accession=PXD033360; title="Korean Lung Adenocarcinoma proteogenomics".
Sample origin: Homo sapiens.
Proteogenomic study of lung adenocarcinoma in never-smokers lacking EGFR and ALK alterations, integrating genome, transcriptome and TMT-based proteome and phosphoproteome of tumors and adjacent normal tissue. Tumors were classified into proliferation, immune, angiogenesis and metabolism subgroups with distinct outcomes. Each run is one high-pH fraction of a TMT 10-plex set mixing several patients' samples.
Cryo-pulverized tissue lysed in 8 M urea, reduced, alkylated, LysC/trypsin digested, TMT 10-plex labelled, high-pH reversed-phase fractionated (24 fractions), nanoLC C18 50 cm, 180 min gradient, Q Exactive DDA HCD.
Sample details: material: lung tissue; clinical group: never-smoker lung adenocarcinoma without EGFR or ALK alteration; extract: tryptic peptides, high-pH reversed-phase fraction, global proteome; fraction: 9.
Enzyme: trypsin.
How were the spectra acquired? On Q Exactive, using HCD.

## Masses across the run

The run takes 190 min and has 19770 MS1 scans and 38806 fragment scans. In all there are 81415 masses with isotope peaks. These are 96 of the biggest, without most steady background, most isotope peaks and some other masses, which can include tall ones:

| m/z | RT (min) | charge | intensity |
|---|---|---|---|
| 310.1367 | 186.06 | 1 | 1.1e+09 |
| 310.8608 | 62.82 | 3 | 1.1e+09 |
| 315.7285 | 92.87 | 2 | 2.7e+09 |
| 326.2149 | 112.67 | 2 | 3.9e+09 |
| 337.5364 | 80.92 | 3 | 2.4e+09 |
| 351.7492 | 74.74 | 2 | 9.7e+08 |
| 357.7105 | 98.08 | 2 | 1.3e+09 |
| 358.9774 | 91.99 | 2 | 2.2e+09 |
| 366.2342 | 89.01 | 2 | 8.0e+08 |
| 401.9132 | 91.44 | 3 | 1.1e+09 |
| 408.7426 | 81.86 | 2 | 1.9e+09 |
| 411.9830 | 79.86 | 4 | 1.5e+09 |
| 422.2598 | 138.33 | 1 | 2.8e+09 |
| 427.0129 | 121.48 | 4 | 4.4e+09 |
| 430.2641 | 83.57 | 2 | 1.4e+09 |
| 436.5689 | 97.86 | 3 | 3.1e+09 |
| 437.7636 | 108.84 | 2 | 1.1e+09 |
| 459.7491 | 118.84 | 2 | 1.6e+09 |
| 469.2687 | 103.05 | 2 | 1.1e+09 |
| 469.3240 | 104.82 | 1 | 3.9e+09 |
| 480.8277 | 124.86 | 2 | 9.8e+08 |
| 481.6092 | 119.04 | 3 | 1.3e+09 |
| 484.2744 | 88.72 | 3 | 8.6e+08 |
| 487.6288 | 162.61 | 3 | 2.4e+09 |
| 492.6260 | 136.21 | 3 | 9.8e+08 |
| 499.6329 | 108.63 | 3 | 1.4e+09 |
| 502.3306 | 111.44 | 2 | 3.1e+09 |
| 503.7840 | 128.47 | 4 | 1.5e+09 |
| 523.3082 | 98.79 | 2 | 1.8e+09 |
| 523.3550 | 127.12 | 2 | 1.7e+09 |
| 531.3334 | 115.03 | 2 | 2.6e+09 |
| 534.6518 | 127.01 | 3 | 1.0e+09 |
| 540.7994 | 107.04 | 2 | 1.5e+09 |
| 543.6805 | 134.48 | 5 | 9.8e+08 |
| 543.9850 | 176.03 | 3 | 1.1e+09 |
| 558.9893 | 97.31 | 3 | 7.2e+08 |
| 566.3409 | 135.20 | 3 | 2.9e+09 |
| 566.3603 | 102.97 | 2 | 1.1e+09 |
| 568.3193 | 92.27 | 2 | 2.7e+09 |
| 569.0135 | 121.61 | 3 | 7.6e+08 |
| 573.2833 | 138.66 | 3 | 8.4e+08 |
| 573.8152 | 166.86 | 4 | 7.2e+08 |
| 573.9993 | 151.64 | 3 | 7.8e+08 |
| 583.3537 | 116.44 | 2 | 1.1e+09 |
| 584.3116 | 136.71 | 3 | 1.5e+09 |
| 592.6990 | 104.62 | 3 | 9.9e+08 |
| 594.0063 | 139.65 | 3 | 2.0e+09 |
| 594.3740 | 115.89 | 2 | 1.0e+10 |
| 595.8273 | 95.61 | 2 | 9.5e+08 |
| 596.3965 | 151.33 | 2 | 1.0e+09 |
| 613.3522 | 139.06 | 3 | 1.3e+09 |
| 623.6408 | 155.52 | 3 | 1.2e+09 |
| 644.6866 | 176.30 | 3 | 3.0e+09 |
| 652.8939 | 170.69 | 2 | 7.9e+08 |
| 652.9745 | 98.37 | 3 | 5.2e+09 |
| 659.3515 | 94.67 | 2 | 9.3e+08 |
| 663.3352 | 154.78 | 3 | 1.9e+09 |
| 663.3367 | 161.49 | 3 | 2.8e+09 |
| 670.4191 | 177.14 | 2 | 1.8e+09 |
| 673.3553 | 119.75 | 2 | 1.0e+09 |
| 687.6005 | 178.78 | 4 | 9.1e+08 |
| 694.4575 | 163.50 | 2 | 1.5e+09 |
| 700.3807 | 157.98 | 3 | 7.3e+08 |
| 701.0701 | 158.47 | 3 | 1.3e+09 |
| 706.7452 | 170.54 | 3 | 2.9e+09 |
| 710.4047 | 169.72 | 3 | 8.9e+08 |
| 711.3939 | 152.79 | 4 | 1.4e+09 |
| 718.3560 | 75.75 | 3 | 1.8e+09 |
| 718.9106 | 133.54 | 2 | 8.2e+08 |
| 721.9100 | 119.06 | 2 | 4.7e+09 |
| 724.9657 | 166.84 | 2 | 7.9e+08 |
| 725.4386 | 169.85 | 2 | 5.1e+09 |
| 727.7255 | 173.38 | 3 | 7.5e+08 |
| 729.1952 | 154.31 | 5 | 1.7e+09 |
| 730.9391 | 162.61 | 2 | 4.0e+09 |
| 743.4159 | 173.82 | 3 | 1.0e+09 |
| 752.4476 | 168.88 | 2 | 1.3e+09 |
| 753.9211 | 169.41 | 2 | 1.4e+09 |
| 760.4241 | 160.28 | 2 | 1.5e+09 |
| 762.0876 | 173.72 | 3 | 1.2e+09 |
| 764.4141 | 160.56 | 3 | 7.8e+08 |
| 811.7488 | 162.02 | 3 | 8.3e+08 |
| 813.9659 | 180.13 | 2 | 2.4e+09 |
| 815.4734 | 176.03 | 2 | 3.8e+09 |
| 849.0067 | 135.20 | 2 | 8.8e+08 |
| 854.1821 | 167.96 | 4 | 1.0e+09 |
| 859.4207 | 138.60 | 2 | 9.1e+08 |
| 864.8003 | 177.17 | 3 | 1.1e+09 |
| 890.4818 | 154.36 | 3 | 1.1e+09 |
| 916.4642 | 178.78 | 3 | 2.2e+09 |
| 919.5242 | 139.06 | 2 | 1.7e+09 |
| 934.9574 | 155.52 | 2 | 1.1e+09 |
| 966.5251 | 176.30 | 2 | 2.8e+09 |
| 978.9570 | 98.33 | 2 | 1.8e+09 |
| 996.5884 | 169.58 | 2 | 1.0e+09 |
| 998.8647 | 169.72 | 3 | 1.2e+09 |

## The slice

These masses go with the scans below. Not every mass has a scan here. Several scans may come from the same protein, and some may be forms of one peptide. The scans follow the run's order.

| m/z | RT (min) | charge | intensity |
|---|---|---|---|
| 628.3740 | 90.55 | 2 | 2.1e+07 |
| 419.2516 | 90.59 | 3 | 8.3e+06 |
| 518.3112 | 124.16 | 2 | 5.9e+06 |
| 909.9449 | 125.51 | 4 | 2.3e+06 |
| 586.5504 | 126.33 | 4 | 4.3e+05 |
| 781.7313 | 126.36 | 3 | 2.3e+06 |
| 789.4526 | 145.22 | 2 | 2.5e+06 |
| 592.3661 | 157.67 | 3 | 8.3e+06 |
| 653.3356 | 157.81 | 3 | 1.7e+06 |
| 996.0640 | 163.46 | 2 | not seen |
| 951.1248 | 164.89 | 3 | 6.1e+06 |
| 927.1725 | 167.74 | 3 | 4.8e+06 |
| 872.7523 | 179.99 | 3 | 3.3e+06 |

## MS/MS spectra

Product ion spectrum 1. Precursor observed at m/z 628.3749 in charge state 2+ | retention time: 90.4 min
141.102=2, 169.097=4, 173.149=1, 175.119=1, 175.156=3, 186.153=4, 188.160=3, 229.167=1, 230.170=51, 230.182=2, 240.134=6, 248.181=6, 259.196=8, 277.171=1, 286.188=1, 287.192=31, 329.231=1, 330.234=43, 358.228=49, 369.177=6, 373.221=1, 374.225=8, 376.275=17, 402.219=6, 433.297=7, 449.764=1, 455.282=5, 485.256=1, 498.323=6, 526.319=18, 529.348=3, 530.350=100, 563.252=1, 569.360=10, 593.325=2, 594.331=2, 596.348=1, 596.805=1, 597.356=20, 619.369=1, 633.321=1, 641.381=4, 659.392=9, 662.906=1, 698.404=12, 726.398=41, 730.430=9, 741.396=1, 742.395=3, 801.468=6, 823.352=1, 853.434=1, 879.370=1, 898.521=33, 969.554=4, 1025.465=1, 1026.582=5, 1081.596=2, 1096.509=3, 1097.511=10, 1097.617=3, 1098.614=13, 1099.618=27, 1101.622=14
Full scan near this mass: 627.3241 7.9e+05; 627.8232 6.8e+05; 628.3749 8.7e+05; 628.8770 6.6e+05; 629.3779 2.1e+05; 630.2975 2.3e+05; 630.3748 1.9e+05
Fragment ions: 376.28: y1, 433.30: y2, 530.35: y3, 659.39: y4, 730.43: y5, 801.47: y6, 898.52: y7, 449.76: y7²⁺, 969.55: y8, 287.19: b1, 358.23: b2, 455.28: b3, 526.32: b4, 597.36: b5, 726.40: b6, 641.38: y4-H2O, 259.20: a1, 330.23: a2, 498.32: a4, 569.36: a5, 698.40: a6, 619.37: precursor-H2O²⁺, 141.10: internal-AP-CO, 169.10: internal-AP, 240.13: internal-APA, 369.18: internal-PAAE, 230.17: whole tag
Leading candidate: [+229.1629]-GAPAAEPGK[+229.1629] - 99%

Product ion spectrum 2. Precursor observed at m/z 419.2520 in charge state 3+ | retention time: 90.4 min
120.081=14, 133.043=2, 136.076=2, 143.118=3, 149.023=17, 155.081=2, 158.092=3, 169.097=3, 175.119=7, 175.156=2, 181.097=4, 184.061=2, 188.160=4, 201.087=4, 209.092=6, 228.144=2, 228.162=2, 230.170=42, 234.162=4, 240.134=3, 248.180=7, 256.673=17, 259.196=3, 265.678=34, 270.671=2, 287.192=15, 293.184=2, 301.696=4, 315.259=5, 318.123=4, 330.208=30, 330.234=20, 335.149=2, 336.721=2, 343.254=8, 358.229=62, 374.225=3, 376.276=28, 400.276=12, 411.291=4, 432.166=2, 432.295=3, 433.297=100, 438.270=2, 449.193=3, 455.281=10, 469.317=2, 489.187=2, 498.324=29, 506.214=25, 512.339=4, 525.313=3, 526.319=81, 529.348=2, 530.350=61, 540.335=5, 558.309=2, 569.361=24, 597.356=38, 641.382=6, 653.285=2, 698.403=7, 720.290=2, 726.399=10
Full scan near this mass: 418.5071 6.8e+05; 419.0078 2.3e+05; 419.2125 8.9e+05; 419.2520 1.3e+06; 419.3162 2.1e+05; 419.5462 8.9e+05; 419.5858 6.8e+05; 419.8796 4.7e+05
Same neutral mass as scan 1, in a different charge state and at about the same time. Recurring here: scan 1's b2, b3, b4, b5, b6, y1, y2 and y3.
Fragment ions: 376.28: y1, 433.30: y2, 530.35: y3, 265.68: y3²⁺, 287.19: b1, 358.23: b2, 455.28: b3, 526.32: b4, 597.36: b5, 726.40: b6, 512.34: y3-H2O, 641.38: y4-H2O, 259.20: a1, 330.23: a2, 498.32: a4, 569.36: a5, 698.40: a6, 155.08: internal-PG, 169.10: internal-AP, 201.09: internal-AE, 240.13: internal-APA, 230.17: whole tag
Leading candidate: [+229.1629]-GAPAAEPGK[+229.1629] - 99%

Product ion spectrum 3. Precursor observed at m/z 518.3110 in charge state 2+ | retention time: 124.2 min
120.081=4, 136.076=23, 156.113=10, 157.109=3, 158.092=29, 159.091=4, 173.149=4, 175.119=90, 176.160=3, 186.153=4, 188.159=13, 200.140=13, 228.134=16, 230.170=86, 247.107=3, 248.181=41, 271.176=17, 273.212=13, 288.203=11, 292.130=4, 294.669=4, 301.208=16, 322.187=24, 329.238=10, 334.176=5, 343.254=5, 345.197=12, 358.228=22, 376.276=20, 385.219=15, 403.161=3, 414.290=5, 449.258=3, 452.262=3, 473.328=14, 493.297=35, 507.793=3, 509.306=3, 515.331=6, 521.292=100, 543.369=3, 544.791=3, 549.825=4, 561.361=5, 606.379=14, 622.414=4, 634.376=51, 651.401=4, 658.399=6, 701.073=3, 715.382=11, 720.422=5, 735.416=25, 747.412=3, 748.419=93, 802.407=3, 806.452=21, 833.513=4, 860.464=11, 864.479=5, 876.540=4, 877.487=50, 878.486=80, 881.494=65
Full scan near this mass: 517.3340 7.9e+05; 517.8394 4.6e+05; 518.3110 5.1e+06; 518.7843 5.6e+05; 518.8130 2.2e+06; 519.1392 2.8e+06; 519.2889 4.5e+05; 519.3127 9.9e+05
Fragment ions: 175.12: y1, 288.20: y2, 515.33: y4, 735.42: y6, 301.21: b1, 358.23: b2, 521.29: b3, 634.38: b4, 748.42: b5, 157.11: y1-H2O, 158.09: y1-NH3, 271.18: y2-NH3, 385.22: y3-NH3, 273.21: a1, 493.30: a3, 606.38: a4, 720.42: a5, 509.31: precursor-H2O²⁺, 200.14: internal-LN-CO, 228.13: internal-LN, 334.18: internal-GYL, 136.08: imm. Y, 230.17: whole tag
Leading candidate: [+229.1629]-AGYLNLR - 95%

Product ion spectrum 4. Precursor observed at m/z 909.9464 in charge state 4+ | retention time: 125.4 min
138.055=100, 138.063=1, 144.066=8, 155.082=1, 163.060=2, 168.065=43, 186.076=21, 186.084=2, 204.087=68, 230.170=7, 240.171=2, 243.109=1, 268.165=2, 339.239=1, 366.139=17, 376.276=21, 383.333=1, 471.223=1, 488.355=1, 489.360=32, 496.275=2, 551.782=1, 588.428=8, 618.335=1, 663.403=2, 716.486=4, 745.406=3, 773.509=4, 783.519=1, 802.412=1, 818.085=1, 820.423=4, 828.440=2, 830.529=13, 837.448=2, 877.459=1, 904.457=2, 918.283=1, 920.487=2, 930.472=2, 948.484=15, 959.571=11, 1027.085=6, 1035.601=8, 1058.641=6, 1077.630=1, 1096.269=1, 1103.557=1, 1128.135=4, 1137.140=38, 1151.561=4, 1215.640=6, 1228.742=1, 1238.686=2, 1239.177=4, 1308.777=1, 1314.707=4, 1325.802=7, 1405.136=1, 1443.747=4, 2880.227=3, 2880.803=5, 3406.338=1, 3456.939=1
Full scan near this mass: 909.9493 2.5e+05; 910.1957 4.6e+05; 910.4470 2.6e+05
Fragment ions: 376.28: y1, 489.36: y2, 588.43: y3, 716.49: y4, 773.51: y5, 830.53: y6, 959.57: y7, 1058.64: y8, 1228.74: y10, 1325.80: y11, 663.40: y11²⁺, 745.41: b5, 1308.78: y11-NH3, 138.06: ox HexNAc fragment, 144.07: ox HexNAc fragment, 168.07: ox HexNAc-2H2O, 186.08: ox HexNAc-H2O, 204.09: ox HexNAc, 366.14: ox HexHexNAc, 1035.60: Y0²⁺, 1137.14: Y1²⁺, 1238.69: Y2²⁺, 155.08: internal-PG, 243.11: internal-GGQ, 268.17: internal-PGI, 496.28: internal-PGIVE, 230.17: whole tag
Leading candidate: [+229.1629]-ANTTQPGIVEGGQVLK[+229.1629], glycosylated (about 1566 Da of glycan, composition uncertain), taking the precursor as the M+1 isotope peak - 90%

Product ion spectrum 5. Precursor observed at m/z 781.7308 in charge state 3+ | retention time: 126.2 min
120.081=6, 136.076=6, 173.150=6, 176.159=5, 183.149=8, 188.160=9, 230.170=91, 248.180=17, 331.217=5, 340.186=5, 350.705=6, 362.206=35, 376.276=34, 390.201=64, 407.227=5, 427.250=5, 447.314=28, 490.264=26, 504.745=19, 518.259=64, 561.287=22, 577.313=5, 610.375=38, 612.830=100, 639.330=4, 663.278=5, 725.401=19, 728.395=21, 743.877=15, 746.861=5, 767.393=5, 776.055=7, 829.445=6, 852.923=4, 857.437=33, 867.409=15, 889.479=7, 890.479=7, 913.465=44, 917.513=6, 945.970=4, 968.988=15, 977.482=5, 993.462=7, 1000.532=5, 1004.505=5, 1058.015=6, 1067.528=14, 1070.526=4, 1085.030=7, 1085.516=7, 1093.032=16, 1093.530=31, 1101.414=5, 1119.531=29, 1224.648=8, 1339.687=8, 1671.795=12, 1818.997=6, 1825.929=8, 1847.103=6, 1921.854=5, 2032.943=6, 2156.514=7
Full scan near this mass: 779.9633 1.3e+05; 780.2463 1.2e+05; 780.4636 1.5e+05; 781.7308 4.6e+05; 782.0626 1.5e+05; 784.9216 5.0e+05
Fragment ions: 376.28: y1, 447.31: y2, 610.38: y3, 725.40: y4, 577.31: y8²⁺, 1224.65: y9, 612.83: y9²⁺, 1339.69: y10, 743.88: y11²⁺, 1825.93: y14, 913.47: y14²⁺, 390.20: b1, 518.26: b2, 728.40: b4, 857.44: b5, 1004.51: b6, 1119.53: b7, 867.41: b13²⁺, 968.99: y15-NH3²⁺, 362.21: a1, 490.26: a2, 829.45: a5, 776.06: precursor-NH3³⁺, 340.19: internal-PIE, 120.08: imm. F, 136.08: imm. Y, 230.17: whole tag
Leading candidate: [+229.1629]-C[+57.0215]QPIEFDATGNRDYAK[+229.1629] - 99%

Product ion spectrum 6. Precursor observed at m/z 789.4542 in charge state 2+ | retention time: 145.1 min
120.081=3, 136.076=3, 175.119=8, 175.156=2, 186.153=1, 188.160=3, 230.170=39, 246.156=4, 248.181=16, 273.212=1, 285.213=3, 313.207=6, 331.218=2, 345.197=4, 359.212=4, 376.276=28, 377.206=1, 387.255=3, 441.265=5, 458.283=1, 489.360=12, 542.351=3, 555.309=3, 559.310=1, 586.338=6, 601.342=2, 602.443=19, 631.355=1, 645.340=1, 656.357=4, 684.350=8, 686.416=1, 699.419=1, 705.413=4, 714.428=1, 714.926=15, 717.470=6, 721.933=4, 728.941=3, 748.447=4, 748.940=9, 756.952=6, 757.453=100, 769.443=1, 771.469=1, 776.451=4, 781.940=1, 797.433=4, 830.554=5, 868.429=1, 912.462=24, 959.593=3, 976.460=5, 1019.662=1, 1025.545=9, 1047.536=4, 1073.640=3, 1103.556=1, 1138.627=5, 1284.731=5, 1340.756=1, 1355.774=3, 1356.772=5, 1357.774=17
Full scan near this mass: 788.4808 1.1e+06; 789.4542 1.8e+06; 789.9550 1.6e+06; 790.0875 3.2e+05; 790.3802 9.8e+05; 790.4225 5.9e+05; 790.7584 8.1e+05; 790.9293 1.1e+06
Fragment ions: 376.28: y1, 489.36: y2, 602.44: y3, 717.47: y4, 830.55: y5, 959.59: y6, 1073.64: y7, 377.21: b1, 976.46: b6, 441.27: b2-CH4SO, 555.31: b3-CH4SO, 684.35: b4-CH4SO, 797.43: b5-CH4SO, 912.46: b6-CH4SO, 1025.55: b7-CH4SO, 1138.63: b8-CH4SO, 757.45: precursor-CH4SO²⁺, 230.17: whole tag
Leading candidate: [+229.1629]-M[+15.9949]QNELDILK[+229.1629] - 99%

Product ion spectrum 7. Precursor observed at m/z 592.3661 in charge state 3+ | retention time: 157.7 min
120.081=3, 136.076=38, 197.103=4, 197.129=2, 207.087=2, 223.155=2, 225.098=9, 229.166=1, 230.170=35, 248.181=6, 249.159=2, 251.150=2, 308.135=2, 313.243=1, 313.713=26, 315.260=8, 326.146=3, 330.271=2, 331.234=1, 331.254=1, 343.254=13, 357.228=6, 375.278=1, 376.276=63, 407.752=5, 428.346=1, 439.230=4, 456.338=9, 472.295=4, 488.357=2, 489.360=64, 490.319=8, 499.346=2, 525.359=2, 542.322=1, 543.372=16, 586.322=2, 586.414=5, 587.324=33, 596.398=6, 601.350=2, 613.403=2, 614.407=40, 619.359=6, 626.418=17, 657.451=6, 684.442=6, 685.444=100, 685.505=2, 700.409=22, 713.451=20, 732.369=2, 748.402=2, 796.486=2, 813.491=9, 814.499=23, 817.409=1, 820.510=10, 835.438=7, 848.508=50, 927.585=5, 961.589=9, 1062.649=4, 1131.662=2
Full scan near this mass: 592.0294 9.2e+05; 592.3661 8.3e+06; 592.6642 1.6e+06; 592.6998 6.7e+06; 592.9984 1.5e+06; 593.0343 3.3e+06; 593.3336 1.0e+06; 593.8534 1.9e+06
Fragment ions: 376.28: y1, 489.36: y2, 626.42: y3, 313.71: y3²⁺, 713.45: y4, 357.23: y4²⁺, 814.50: y5, 407.75: y5²⁺, 927.59: y6, 343.25: b1, 456.34: b2, 543.37: b3, 614.41: b4, 685.44: b5, 848.51: b6, 961.59: b7, 1062.65: b8, 700.41: b11²⁺, 796.49: y5-H2O, 525.36: b3-H2O, 596.40: b4-H2O, 1131.66: b9-H2O, 315.26: a1, 428.35: a2, 586.41: a4, 657.45: a5, 820.51: a6, 197.10: internal-SH-CO, 207.09: internal-SH-H2O, 223.16: internal-HL-CO, 225.10: internal-SH, 251.15: internal-HL, 308.14: internal-TSH-H2O, 326.15: internal-TSH, 439.23: internal-ITSH, 136.08: imm. Y, 230.17: whole tag
Leading candidate: [+229.1629]-LLSAAYITSHLK[+229.1629] - 99%

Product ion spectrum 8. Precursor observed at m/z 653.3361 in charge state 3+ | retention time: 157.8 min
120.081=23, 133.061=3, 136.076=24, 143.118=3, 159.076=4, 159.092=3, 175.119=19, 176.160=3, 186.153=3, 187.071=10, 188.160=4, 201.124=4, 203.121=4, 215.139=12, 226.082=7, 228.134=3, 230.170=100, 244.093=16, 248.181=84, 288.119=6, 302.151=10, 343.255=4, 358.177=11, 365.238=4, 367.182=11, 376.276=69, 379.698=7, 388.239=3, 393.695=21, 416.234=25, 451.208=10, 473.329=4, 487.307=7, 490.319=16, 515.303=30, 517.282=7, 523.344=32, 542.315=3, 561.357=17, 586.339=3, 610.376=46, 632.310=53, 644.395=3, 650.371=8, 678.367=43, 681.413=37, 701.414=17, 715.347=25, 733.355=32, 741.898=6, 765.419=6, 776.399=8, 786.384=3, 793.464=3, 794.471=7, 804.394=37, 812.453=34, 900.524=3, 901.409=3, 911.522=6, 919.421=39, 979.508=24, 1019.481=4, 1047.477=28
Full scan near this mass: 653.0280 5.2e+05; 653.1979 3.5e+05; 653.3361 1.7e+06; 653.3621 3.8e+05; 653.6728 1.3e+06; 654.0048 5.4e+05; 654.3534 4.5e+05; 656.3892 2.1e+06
Fragment ions: 376.28: y1, 523.34: y2, 610.38: y3, 681.41: y4, 812.45: y5, 911.52: y6, 416.23: b2, 517.28: b3, 632.31: b4, 733.36: b5, 804.39: b6, 919.42: b7, 1047.48: b8, 715.35: b5-H2O, 786.38: b6-H2O, 901.41: b7-H2O, 388.24: a2, 776.40: a6, 1019.48: a8, 159.08: internal-AS, 187.07: internal-AD, 228.13: internal-QV, 244.09: internal-DQ, 288.12: internal-DTA, 302.15: internal-VMA, 120.08: imm. F, 230.17: whole tag
Leading candidate: [+229.1629]-ADTDTADQVMASFK[+229.1629] - 99%

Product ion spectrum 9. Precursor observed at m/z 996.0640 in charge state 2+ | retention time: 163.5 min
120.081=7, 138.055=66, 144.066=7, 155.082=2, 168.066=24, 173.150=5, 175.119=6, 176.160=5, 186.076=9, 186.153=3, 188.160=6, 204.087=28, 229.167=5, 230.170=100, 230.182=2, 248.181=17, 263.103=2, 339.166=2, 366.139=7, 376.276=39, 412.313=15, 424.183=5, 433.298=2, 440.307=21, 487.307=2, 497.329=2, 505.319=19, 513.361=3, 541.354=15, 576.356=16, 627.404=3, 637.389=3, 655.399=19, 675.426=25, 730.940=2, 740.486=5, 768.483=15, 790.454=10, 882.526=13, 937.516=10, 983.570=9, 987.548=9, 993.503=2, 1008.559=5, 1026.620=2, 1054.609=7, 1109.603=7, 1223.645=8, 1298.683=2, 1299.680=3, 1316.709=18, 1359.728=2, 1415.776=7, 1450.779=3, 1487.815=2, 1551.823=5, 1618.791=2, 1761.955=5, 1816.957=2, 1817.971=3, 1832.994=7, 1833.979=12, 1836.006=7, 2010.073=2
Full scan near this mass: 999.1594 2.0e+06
Fragment ions: 376.28: y1, 505.32: y2, 576.36: y3, 675.43: y4, 790.45: y5, 937.52: y6, 1008.56: y7, 1109.60: y8, 1223.65: y9, 1450.78: y11, 1551.82: y12, 440.31: b2, 541.35: b3, 655.40: b4, 768.48: b5, 882.53: b6, 983.57: b7, 1054.61: b8, 1316.71: b10, 1415.78: b11, 487.31: y2-H2O, 637.39: b4-H2O, 1298.68: b10-H2O, 1299.68: b10-NH3, 412.31: a2, 513.36: a3, 627.40: a4, 740.49: a5, 1026.62: a8, 987.55: precursor-NH3²⁺, 263.10: internal-FD, 120.08: imm. F, 230.17: whole tag
Leading candidate: [+229.1629]-PLTNLNTAFDVAEK[+229.1629] - 99%

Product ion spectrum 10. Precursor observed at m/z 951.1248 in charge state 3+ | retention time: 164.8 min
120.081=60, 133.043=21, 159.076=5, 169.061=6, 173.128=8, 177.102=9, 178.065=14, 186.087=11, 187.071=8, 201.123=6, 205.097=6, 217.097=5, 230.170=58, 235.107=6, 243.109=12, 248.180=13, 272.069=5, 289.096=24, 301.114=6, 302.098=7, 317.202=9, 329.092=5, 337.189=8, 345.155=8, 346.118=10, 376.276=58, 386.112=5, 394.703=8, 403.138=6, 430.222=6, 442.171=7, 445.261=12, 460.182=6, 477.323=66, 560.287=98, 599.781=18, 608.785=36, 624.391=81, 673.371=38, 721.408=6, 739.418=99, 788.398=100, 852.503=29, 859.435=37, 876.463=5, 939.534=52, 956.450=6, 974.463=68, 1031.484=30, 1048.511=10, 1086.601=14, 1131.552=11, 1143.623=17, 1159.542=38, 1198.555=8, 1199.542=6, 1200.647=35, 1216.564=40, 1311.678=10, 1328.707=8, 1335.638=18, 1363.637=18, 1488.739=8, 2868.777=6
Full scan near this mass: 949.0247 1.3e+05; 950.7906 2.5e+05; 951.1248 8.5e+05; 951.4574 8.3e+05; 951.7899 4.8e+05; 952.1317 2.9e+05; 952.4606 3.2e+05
Fragment ions: 376.28: y1, 477.32: y2, 624.39: y3, 739.42: y4, 852.50: y5, 939.53: y6, 1086.60: y7, 1143.62: y8, 1200.65: y9, 1328.71: y10, 1488.74: y11, 317.20: b1, 445.26: b2, 560.29: b3, 673.37: b4, 788.40: b5, 859.44: b6, 974.46: b7, 1031.48: b8, 1159.54: b9, 1216.56: b10, 1363.64: b11, 721.41: y4-H2O, 1311.68: y10-NH3, 956.45: b7-H2O, 1198.56: b10-H2O, 1199.54: b10-NH3, 1131.55: a9, 1335.64: a11, 159.08: internal-DA-CO, 173.13: internal-SI-CO, 177.10: internal-GF-CO, 186.09: internal-GQ, 187.07: internal-DA, 201.12: internal-SI, 205.10: internal-GF, 217.10: internal-FS-H2O, 235.11: internal-FS, 243.11: internal-GQG, 289.10: internal-C[+57.0215]Q, 301.11: internal-DGQ, 302.10: internal-DAD, 346.12: internal-C[+57.0215]QG, 403.14: internal-C[+57.0215]QGG, 120.08: imm. F, 133.04: imm. C(cam), 230.17: whole tag
Leading candidate: [+229.1629]-SQDIDADGQGFC[+57.0215]QGGFSIDFTK[+229.1629] - 99%

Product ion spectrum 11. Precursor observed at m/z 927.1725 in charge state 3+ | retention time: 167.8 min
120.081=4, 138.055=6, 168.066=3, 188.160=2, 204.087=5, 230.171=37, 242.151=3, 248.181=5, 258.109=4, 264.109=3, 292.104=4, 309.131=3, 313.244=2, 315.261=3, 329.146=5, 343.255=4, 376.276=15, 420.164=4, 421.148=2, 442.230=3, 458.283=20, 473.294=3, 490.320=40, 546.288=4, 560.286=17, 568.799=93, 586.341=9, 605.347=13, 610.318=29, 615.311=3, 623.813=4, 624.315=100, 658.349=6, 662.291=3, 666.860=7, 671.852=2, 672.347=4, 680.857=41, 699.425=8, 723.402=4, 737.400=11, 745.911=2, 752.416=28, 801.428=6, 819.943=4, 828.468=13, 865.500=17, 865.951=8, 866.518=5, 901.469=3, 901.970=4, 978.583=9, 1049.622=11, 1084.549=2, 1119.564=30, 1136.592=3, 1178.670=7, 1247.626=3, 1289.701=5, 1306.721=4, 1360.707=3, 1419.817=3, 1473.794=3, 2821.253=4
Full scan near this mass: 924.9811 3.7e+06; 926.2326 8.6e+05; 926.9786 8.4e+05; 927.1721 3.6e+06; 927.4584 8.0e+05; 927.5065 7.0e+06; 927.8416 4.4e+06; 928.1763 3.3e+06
Fragment ions: 376.28: y1, 490.32: y2, 605.35: y3, 752.42: y4, 865.50: y5, 978.58: y6, 1049.62: y7, 1178.67: y8, 1306.72: y9, 1419.82: y10, 343.26: b1, 458.28: b2, 586.34: b3, 699.43: b4, 828.47: b5, 1119.56: b8, 560.29: b8²⁺, 1247.63: b9, 624.32: b9²⁺, 1360.71: b10, 680.86: b10²⁺, 1473.79: b11, 737.40: b11²⁺, 801.43: b12²⁺, 865.95: b13²⁺, 901.47: b14²⁺, 473.29: y2-NH3, 1289.70: y9-NH3, 615.31: b9-H2O²⁺, 671.85: b10-H2O²⁺, 672.35: b10-NH3²⁺, 1136.59: b18-H2O²⁺, 315.26: a1, 242.15: internal-QL, 258.11: internal-QE, 292.10: internal-GD[-18.0106]H, 329.15: internal-QEA, 420.16: internal-GD[-18.0106]HQ, 421.15: internal-EGD[-18.0106]H, 442.23: internal-IQEA, 120.08: imm. F, 230.17: whole tag, 901.97: b14²⁺ isotope
Leading candidate: [+229.1629]-IDQLEGD[-18.0106]HQLIQEALIFDNK[+229.1629] - 85%

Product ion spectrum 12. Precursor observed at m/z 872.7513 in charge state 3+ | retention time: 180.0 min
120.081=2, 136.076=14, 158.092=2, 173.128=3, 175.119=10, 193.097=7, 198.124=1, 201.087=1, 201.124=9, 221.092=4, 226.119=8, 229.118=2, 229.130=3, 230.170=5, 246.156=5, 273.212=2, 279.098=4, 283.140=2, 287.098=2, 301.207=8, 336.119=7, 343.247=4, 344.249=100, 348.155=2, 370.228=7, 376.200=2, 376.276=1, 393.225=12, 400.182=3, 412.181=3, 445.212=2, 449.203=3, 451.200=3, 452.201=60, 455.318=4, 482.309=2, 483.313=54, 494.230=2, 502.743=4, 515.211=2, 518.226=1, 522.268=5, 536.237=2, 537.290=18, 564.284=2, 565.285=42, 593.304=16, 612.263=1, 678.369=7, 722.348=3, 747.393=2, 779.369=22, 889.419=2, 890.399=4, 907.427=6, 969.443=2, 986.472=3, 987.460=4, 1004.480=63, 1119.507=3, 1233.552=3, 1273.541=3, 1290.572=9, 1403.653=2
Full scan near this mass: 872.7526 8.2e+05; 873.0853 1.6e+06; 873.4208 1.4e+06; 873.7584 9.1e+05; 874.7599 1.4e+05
Fragment ions: 175.12: y1, 246.16: y2, 393.23: y3, 522.27: y4, 593.30: y5, 722.35: y6, 779.37: y7, 907.43: y8, 1004.48: y9, 502.74: y9²⁺, 1119.51: y10, 1233.55: y11, 1290.57: y12, 1403.65: y13, 301.21: b1, 452.20: b2, 565.29: b3, 678.37: b4, 158.09: y1-NH3, 229.13: y2-NH3, 376.20: y3-NH3, 889.42: y8-H2O, 890.40: y8-NH3, 445.21: y8-H2O²⁺, 986.47: y9-H2O, 987.46: y9-NH3, 494.23: y9-NH3²⁺, 1273.54: y12-NH3, 747.39: b5-H2O, 273.21: a1, 537.29: a3, 173.13: internal-IS-CO, 193.10: internal-GY-CO, 198.12: internal-PQ-CO, 201.09: internal-EA, 201.12: internal-IS, 221.09: internal-GY, 226.12: internal-PQ, 229.12: internal-DI, 279.10: internal-YD, 283.14: internal-PQG, 287.10: internal-GND, 336.12: internal-GYD, 348.16: internal-AEF, 400.18: internal-DIGN, 412.18: internal-PQGE, 449.20: internal-LGYD, 612.26: internal-PQGEAE, 120.08: imm. F, 136.08: imm. Y, 230.17: whole tag
Leading candidate: [+229.1629]-AC[+47.9847]LISLGYDIGNDPQGEAEFAR - 90%

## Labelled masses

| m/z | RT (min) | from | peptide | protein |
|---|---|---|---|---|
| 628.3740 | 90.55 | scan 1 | [+229.1629]-GAPAAEPGK[+229.1629] | IKBIP (or a close relative) |
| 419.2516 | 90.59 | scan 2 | [+229.1629]-GAPAAEPGK[+229.1629] | IKBIP (or a close relative) |
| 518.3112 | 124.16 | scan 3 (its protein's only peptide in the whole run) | [+229.1629]-AGYLNLR | APPL2 (rests on one peptide) |
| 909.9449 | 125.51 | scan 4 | [+229.1629]-ANTTQPGIVEGGQVLK[+229.1629], glycosylated (about 1566 Da of glycan, composition uncertain), taking the precursor as the M+1 isotope peak | ITGAV |
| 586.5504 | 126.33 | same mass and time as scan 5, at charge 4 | [+229.1629]-C[+57.0215]QPIEFDATGNRDYAK[+229.1629] | ITGAV |
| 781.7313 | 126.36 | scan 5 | [+229.1629]-C[+57.0215]QPIEFDATGNRDYAK[+229.1629] | ITGAV |
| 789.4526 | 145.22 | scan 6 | [+229.1629]-M[+15.9949]QNELDILK[+229.1629] | IKBIP |
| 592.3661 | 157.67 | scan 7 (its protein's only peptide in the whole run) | [+229.1629]-LLSAAYITSHLK[+229.1629] | VEZF1 (rests on one peptide) |
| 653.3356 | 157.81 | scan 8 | [+229.1629]-ADTDTADQVMASFK[+229.1629] | ACTN1 |
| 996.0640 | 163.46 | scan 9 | [+229.1629]-PLTNLNTAFDVAEK[+229.1629] | ACTN1 |
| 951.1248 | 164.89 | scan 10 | [+229.1629]-SQDIDADGQGFC[+57.0215]QGGFSIDFTK[+229.1629] | ITGAV |
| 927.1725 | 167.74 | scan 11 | [+229.1629]-IDQLEGD[-18.0106]HQLIQEALIFDNK[+229.1629] | ACTN1 |
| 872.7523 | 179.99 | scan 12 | [+229.1629]-AC[+47.9847]LISLGYDIGNDPQGEAEFAR | ACTN1 |

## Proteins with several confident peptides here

- Scans 1, 2 and 6: 2 peptides of Isoform 4 of Inhibitor of nuclear factor kappa-B kinase-interacting protein (IKBIP, Q70UQ0-4). These scans cover residues 14-22 and 337-345 of its 377 residues. 1 of the peptides could also come from a close relative.
- Scans 4, 5 and 10: 3 peptides of Integrin alpha-V (ITGAV, P06756). These scans cover residues 73-88, 97-112 and 174-195 of its 1048 residues.
- Scans 8, 9, 11 and 12: 4 peptides of Alpha-actinin-1 (ACTN1, P12814). These scans cover residues 201-214, 685-704, 773-794 and 821-834 of its 892 residues.